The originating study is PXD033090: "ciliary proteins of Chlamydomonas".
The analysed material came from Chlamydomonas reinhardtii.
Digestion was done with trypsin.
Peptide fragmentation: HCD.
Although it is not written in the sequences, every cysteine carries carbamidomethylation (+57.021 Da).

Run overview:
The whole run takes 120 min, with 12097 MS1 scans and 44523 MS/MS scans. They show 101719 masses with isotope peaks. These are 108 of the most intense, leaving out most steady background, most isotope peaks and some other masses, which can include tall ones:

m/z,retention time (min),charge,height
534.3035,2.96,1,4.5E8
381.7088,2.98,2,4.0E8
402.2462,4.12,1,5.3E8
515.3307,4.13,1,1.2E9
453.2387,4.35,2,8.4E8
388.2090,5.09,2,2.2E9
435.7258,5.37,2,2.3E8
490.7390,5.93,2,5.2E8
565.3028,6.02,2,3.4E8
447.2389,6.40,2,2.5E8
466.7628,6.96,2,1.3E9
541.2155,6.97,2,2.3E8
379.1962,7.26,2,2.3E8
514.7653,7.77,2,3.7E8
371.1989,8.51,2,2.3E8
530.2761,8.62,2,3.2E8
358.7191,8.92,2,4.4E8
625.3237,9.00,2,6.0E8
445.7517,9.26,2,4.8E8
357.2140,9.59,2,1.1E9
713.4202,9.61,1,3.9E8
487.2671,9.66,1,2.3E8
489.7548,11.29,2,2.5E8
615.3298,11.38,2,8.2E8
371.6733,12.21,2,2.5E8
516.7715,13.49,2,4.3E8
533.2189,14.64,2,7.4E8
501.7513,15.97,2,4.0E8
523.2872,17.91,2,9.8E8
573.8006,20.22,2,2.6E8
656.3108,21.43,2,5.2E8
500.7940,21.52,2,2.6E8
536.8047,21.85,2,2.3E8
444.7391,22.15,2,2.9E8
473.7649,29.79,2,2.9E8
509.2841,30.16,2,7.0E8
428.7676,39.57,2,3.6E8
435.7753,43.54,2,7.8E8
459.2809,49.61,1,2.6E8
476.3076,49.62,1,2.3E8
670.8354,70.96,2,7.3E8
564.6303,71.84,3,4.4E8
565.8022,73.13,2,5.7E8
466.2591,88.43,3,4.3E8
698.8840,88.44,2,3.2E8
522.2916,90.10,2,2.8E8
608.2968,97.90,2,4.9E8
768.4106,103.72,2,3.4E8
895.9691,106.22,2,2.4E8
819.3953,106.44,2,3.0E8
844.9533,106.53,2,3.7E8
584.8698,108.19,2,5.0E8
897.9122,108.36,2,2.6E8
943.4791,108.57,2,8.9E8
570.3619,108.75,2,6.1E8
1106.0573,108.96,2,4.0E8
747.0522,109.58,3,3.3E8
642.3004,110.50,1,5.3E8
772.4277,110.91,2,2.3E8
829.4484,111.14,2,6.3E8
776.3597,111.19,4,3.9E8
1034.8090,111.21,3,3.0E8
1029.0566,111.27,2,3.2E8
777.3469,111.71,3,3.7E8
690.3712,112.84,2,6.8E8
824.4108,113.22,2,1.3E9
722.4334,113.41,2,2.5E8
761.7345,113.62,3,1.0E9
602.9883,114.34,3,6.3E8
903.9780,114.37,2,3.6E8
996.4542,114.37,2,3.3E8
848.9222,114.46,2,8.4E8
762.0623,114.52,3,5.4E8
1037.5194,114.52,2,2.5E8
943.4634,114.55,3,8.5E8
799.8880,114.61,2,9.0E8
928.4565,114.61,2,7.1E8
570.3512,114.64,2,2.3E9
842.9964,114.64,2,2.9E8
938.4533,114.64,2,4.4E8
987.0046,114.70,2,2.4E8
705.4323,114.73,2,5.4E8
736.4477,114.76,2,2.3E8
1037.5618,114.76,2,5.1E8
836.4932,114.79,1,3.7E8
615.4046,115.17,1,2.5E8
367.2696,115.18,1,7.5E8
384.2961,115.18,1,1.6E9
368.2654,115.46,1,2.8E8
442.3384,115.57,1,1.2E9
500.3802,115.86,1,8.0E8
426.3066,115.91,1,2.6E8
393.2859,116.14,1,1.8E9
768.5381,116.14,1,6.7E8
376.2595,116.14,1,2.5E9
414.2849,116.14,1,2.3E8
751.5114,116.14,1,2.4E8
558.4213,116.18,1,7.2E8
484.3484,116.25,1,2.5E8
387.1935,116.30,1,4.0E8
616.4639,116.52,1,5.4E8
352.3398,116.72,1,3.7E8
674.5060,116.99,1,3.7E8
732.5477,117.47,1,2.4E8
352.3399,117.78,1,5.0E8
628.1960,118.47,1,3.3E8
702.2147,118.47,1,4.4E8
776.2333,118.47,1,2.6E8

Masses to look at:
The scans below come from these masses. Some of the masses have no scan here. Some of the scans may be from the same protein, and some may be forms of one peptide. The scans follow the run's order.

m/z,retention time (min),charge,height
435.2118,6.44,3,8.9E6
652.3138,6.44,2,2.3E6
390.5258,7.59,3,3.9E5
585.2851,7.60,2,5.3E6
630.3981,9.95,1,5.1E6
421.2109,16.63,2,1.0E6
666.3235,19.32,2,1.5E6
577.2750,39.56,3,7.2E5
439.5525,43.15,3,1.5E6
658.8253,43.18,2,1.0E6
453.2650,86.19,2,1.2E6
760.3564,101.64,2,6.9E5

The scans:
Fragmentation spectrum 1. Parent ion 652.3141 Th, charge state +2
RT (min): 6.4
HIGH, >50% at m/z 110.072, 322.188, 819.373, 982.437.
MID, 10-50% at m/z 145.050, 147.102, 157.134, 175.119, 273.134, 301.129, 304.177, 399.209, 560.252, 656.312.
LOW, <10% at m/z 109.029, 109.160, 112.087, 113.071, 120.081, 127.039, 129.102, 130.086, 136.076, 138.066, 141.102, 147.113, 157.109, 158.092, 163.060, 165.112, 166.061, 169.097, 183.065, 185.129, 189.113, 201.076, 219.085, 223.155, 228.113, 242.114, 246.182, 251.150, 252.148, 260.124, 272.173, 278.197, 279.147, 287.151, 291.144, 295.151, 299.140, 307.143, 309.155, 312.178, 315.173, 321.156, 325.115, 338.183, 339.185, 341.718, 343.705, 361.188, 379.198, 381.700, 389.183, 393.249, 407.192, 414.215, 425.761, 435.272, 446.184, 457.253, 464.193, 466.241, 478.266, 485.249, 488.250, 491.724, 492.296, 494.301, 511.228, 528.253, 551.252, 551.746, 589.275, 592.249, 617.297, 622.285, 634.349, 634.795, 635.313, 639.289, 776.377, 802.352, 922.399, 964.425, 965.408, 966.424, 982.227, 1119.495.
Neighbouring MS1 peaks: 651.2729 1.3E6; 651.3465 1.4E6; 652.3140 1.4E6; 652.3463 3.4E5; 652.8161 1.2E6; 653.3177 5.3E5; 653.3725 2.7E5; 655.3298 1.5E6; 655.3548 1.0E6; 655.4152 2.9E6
Assignment: ALHYYQESHR (prob. 0.99)
From: Uncharacterized protein (CHLRE_07g335750v5, A8JCJ2)
Peak assignments: 110.07 is H immonium, 112.09 is R-NH3 immonium, 136.08 is Y immonium, 157.11 is y1-H2O, 157.13 is a2, 158.09 is y1-NH3, 175.12 is y1, 185.13 is b2, 223.16 is int(LH-CO), 251.15 is int(LH), 273.13 is int(HY-CO), 295.15 is y2-NH3, 301.13 is int(HY), 304.18 is b3-H2O, 312.18 is y2, 322.19 is b3, 399.21 is y3, 414.22 is int(LHY), 457.25 is a4, 464.19 is int(HYY), 485.25 is b4, 491.72 is y7^2, 511.23 is y4-NH3, 528.25 is y4, 551.25 is y8-H2O^2, 560.25 is y8^2, 592.25 is int(HYYQ), 639.29 is y5-NH3, 656.31 is y5, 776.38 is b6, 802.35 is y6-NH3, 819.37 is y6, 964.43 is y7-H2O, 965.41 is y7-NH3, 982.44 is y7, 1119.50 is y8

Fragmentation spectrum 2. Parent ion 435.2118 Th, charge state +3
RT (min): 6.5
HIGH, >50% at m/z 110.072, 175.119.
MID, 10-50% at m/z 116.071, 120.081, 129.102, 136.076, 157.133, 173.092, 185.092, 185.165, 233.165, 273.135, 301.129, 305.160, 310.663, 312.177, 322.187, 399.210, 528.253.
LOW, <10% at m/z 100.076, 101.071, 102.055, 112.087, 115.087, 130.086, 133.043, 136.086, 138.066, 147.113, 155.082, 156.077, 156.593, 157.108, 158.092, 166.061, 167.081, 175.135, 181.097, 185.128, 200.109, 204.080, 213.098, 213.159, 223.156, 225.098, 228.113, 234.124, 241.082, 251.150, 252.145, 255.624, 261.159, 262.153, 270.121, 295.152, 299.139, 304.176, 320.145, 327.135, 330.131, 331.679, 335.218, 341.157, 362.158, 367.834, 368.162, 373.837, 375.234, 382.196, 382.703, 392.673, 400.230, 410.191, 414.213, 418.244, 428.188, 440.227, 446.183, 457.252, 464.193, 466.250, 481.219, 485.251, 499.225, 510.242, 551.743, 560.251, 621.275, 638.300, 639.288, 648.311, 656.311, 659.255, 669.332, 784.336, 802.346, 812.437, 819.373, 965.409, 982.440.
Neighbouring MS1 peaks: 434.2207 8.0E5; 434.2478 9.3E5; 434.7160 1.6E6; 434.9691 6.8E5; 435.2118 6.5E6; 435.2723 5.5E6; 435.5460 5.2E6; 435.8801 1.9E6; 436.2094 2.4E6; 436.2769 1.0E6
Same neutral mass as scan 1, in a different charge state and at about the same time. The peaks in common include that scan's y1, y2, y3, y4, y5, y6, y7 and y8^2.
Assignment: ALHYYQESHR (prob. 0.99)
From: Uncharacterized protein (CHLRE_07g335750v5, A8JCJ2)
Peak assignments: 101.07 is Q immonium, 102.06 is E immonium, 110.07 is H immonium, 112.09 is R-NH3 immonium, 136.08 is Y immonium, 156.59 is y2^2, 157.11 is y1-H2O, 157.13 is a2, 158.09 is y1-NH3, 175.12 is y1, 185.13 is b2, 200.11 is y3^2, 223.16 is int(LH-CO), 225.10 is int(SH), 234.12 is b4-H2O^2, 251.15 is int(LH), 255.62 is y4-H2O^2, 273.14 is int(HY-CO), 295.15 is y2-NH3, 299.14 is int(YY-CO), 301.13 is int(HY), 304.18 is b3-H2O, 312.18 is y2, 320.15 is y5-NH3^2, 322.19 is b3, 327.14 is int(YY), 373.84 is y8^3, 399.21 is y3, 410.19 is y6^2, 414.21 is int(LHY), 457.25 is a4, 464.19 is int(HYY), 485.25 is b4, 510.24 is y4-H2O, 528.25 is y4, 551.74 is y8-NH3^2, 560.25 is y8^2, 638.30 is y5-H2O, 639.29 is y5-NH3, 648.31 is b5, 656.31 is y5, 802.35 is y6-NH3, 819.37 is y6, 965.41 is y7-NH3, 982.44 is y7

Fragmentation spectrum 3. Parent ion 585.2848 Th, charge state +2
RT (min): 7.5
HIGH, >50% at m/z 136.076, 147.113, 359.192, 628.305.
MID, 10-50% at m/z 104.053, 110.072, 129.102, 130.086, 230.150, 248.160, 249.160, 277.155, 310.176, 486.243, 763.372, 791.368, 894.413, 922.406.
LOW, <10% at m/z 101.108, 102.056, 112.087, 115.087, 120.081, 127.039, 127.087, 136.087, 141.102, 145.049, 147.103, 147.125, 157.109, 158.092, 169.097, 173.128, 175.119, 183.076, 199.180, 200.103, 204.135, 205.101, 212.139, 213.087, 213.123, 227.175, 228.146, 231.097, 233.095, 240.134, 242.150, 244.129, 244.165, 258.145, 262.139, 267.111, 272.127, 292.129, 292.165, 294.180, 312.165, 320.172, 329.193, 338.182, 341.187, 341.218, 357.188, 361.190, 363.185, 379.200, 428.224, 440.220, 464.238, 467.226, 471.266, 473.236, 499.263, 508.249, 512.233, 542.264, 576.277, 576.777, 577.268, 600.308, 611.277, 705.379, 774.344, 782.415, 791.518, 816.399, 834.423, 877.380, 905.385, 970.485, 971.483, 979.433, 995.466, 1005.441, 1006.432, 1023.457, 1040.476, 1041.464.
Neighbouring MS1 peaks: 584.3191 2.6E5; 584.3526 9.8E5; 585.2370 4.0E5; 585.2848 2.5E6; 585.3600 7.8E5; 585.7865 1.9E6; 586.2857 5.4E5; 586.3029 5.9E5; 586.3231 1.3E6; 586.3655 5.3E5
Assignment: RAEAAEYMTK (prob. 0.99)
From: Uncharacterized protein (CHLRE_07g335750v5, A8JCJ2)
Peak assignments: 101.11 is K immonium, 102.06 is E immonium, 104.05 is M immonium, 112.09 is R-NH3 immonium, 129.10 is y1-H2O, 130.09 is y1-NH3, 136.08 is Y immonium, 147.11 is y1, 205.10 is int(MT-CO), 228.15 is b2, 230.15 is y2-H2O, 233.10 is int(MT), 248.16 is y2, 329.19 is a3, 357.19 is b3, 361.19 is y3-H2O, 379.20 is y3, 428.22 is b4, 471.27 is a5, 499.26 is b5, 512.23 is b9^2, 542.26 is y4, 576.28 is precursor-H2O^2, 576.78 is precursor-H2O^2 M+1, 600.31 is a6, 611.28 is b6-NH3, 628.31 is b6, 763.37 is a7, 774.34 is b7-NH3, 791.37 is b7, 894.41 is a8, 905.39 is b8-NH3, 922.41 is b8, 995.47 is a9, 1005.44 is b9-H2O, 1006.43 is b9-NH3, 1023.46 is b9

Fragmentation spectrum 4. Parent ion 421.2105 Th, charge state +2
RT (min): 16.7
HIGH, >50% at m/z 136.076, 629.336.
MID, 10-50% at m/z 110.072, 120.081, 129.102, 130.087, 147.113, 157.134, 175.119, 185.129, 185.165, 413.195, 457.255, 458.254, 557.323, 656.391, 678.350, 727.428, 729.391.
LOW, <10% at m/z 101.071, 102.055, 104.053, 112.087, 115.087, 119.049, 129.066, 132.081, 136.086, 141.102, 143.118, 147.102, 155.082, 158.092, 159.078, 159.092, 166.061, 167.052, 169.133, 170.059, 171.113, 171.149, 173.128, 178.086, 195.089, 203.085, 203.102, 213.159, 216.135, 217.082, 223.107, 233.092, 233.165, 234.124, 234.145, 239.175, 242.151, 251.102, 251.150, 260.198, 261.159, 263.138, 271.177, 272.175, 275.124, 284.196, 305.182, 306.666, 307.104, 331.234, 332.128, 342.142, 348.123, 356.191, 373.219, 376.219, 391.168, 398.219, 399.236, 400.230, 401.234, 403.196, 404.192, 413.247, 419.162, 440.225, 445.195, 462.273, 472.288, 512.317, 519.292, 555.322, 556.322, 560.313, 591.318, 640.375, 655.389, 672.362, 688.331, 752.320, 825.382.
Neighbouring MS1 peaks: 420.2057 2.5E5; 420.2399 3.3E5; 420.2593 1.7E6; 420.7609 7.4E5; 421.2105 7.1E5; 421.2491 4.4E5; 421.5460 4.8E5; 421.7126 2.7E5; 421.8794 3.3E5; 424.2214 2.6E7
Assignment: YSEMALK (prob. 0.99)
From: Uncharacterized protein (CHLRE_07g335750v5, A8JCJ2)
Peak assignments: 102.06 is E immonium, 104.05 is M immonium, 129.10 is y1-H2O, 130.09 is y1-NH3, 136.08 is Y immonium, 147.11 is y1, 223.11 is a2, 233.09 is b2-H2O, 251.10 is b2, 260.20 is y2, 331.23 is y3, 332.13 is int(EMA), 348.12 is int(SEM), 419.16 is int(SEMA), 462.27 is y4, 591.32 is y5, 678.35 is y6
Likely co-fragmented peptide: LGAEVPTR, 2+, precursor 421.74. Ions: 171.11 is b2, 175.12 is y1, 242.15 is b3, 373.22 is y3, 472.29 is y4, 672.36 is y6, 729.39 is y7

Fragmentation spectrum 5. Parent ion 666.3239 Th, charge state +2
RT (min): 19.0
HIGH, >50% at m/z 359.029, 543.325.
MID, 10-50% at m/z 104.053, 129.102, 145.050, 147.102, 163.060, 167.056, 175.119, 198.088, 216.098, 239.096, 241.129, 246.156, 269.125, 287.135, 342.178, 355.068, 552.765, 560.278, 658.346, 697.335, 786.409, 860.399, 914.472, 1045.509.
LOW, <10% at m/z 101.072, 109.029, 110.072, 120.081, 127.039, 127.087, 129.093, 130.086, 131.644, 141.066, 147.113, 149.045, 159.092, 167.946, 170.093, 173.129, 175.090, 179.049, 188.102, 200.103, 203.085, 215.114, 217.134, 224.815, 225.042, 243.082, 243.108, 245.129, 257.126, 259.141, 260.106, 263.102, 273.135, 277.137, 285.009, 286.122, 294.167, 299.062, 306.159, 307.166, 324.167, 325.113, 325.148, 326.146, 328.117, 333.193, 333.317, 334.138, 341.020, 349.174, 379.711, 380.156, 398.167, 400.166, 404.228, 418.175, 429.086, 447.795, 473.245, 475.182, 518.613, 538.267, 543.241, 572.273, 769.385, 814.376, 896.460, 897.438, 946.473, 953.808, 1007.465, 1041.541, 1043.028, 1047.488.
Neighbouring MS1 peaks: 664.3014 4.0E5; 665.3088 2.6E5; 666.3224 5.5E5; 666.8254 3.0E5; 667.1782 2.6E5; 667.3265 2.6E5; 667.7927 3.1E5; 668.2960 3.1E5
Assignment: GGTAMQQDPSLAR (prob. 0.99)
From: Uncharacterized protein (CHLRE_07g335750v5, A8JCJ2)
Peak assignments: 101.07 is Q immonium, 104.05 is M immonium, 175.12 is y1, 188.10 is a3, 198.09 is b3-H2O, 216.10 is b3, 246.16 is y2, 259.14 is a4, 269.13 is b4-H2O, 287.14 is b4, 400.17 is b5-H2O, 418.18 is b5, 543.33 is y5, 658.35 is y6, 769.39 is y7-NH3, 786.41 is y7, 896.46 is y8-H2O, 897.44 is y8-NH3, 914.47 is y8, 1045.51 is y9

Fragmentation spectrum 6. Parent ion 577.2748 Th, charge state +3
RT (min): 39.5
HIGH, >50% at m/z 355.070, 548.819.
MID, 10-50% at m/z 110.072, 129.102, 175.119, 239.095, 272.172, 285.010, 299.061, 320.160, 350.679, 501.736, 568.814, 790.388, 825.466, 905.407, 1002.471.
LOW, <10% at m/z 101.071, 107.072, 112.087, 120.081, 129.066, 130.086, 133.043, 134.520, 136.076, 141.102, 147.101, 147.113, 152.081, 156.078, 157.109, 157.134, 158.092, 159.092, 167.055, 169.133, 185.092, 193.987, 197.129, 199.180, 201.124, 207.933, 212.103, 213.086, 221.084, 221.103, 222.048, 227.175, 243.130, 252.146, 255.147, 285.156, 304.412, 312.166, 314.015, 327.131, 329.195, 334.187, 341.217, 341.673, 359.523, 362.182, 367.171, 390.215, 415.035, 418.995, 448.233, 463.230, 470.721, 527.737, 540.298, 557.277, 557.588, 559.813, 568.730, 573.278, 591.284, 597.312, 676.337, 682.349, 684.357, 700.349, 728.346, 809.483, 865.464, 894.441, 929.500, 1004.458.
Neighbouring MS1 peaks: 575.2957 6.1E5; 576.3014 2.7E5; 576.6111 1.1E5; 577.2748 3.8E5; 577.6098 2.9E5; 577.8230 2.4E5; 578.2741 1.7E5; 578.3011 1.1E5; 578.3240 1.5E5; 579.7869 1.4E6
Assignment: [Gln->pyro-Glu]-QIHTQHPDNVECLR (prob. 0.99)
From: Uncharacterized protein (CHLRE_07g335750v5, A8JCJ2)
Peak assignments: 101.07 is Q immonium, 110.07 is H immonium, 112.09 is R-NH3 immonium, 133.04 is C(cam) immonium, 157.11 is y1-H2O, 158.09 is y1-NH3, 175.12 is y1, 197.13 is a2, 327.13 is int(PDN), 334.19 is a3, 362.18 is b3, 367.17 is int(HTQ), 448.23 is y3, 463.23 is b4, 470.72 is b8^2, 501.74 is y8^2, 527.74 is b9^2, 573.28 is b5-H2O, 591.28 is b5, 676.34 is y5, 700.35 is a6, 728.35 is b6, 790.39 is y6, 905.41 is y7, 1002.47 is y8

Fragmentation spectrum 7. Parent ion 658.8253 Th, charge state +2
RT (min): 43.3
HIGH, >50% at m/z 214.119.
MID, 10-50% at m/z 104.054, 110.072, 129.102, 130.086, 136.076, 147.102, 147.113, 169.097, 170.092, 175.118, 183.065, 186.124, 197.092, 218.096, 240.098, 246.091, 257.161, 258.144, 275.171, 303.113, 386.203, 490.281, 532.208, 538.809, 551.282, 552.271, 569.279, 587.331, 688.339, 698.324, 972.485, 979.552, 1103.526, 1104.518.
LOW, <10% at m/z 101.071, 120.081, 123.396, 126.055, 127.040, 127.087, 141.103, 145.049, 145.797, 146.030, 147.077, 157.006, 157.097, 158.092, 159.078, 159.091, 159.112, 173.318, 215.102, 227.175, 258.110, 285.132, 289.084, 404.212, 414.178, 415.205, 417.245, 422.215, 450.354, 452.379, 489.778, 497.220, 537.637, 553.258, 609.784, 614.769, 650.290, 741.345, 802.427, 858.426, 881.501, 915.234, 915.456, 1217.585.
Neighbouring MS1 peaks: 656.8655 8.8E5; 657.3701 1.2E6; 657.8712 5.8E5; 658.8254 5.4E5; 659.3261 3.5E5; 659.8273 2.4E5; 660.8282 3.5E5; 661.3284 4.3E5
Assignment: VNMGNIHFEQK (prob. 0.99)
From: Uncharacterized protein (CHLRE_07g335750v5, A8JCJ2)
Peak assignments: 101.07 is Q immonium, 104.05 is M immonium, 110.07 is H immonium, 120.08 is F immonium, 129.10 is y1-H2O, 130.09 is y1-NH3, 147.11 is y1, 186.12 is a2, 197.09 is b2-NH3, 214.12 is b2, 218.10 is int(NM-CO), 240.10 is int(EQ-H2O), 246.09 is int(NM), 257.16 is y2-H2O, 258.11 is int(EQ), 258.14 is y2-NH3, 275.17 is y2, 285.13 is int(HF), 303.11 is int(NMG), 386.20 is y3-H2O, 404.21 is y3, 414.18 is int(HFE), 422.22 is int(GNIH), 551.28 is y4, 552.27 is y9^2, 688.34 is y5, 915.46 is y7, 972.49 is y8, 1103.53 is y9, 1217.59 is y10

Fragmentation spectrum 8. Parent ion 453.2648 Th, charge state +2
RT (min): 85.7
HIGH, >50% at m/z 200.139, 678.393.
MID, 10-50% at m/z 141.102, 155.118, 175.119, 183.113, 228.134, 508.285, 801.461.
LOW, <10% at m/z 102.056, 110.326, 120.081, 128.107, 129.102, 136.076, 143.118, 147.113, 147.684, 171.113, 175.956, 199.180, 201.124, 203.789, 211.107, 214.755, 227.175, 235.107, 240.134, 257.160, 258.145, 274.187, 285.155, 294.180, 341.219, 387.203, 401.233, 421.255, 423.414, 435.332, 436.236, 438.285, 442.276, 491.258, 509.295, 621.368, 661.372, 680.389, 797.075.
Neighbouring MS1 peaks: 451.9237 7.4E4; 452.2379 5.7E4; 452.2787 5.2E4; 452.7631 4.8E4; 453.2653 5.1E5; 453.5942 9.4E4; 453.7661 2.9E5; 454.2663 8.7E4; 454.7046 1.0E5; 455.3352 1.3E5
Assignment: NIGLSFVR (prob. 0.99)
From: Uncharacterized protein (CHLRE_07g335750v5, A8JCJ2)
Peak assignments: 120.08 is F immonium, 143.12 is int(IG-CO), 171.11 is int(IG), 175.12 is y1, 183.11 is int(LS-H2O), 200.14 is a2, 201.12 is int(LS), 211.11 is b2-NH3, 228.13 is b2, 235.11 is int(SF), 240.13 is int(GLS-H2O), 257.16 is a3, 258.15 is int(GLS), 274.19 is y2, 285.16 is b3, 421.26 is y3, 491.26 is y4-NH3, 508.29 is y4, 621.37 is y5, 661.37 is y6-NH3, 678.39 is y6

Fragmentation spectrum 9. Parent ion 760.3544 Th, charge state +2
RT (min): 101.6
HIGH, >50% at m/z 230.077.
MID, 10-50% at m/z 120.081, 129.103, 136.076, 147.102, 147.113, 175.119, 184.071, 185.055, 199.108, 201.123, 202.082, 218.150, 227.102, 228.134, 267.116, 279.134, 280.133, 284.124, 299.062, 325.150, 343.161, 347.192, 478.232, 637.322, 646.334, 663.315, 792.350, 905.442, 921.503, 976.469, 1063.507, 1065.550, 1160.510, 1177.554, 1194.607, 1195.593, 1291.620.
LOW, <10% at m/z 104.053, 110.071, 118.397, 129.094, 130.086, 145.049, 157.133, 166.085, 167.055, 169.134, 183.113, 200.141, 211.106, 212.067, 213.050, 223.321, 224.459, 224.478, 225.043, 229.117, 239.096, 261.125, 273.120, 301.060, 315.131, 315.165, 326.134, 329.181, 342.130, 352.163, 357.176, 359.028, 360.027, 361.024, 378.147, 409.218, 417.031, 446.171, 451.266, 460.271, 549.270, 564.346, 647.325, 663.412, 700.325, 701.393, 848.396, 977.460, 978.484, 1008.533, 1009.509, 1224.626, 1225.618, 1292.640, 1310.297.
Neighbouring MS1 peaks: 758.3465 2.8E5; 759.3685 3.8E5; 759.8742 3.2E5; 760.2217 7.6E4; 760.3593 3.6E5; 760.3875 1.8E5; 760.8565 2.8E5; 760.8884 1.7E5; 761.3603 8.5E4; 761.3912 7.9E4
Assignment: NDINSALENAMEAK (prob. 0.90)
From: Uncharacterized protein (CHLRE_07g335750v5, A8JCJ2)
Peak assignments: 104.05 is M immonium, 129.10 is y1-H2O, 130.09 is y1-NH3, 147.11 is y1, 200.14 is y2-H2O, 201.12 is y2-NH3, 202.08 is a2, 212.07 is b2-H2O, 213.05 is b2-NH3, 218.15 is y2, 228.13 is int(IN), 230.08 is b2, 273.12 is int(NSA), 315.13 is int(ENA), 315.17 is a3, 325.15 is b3-H2O, 326.13 is b3-NH3, 329.18 is y3-H2O, 343.16 is b3, 347.19 is y3, 357.18 is int(LEN), 446.17 is int(ENAM), 478.23 is y4, 549.27 is y5, 663.32 is y6, 792.35 is y7, 905.44 is y8, 976.47 is y9, 1063.51 is y10, 1160.51 is y11-NH3, 1177.55 is y11
Likely co-fragmented peptide: LDPEGSEEVILYR, 2+, precursor 760.39. Ions: 175.12 is y1, 229.12 is b2, 451.27 is y3, 564.35 is y4, 921.50 is y7, 1008.53 is y8, 1194.61 is y10

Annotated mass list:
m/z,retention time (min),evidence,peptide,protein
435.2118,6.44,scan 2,ALHYYQESHR,Uncharacterized protein (A8JCJ2)
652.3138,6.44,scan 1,ALHYYQESHR,Uncharacterized protein (A8JCJ2)
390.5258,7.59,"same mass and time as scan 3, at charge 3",RAEAAEYMTK,Uncharacterized protein (A8JCJ2)
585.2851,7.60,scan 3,RAEAAEYMTK,Uncharacterized protein (A8JCJ2)
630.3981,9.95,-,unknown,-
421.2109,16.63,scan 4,YSEMALK,Uncharacterized protein (A8JCJ2)
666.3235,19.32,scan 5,GGTAMQQDPSLAR,Uncharacterized protein (A8JCJ2)
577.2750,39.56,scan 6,[Gln->pyro-Glu]-QIHTQHPDNVECLR,Uncharacterized protein (A8JCJ2)
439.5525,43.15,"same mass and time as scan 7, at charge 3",VNMGNIHFEQK,Uncharacterized protein (A8JCJ2)
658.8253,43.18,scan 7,VNMGNIHFEQK,Uncharacterized protein (A8JCJ2)
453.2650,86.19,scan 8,NIGLSFVR,Uncharacterized protein (A8JCJ2)
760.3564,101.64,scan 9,NDINSALENAMEAK,Uncharacterized protein (A8JCJ2)

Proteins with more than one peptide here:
- Scans 1, 2, 3, 4, 5, 6, 7, 8 and 9: 8 peptides of Uncharacterized protein (CHLRE_07g335750v5, A8JCJ2). These scans cover residues 63-75, 147-160, 225-235, 265-272, 461-467, 594-603, 668-681 and 693-702 of its 782 residues.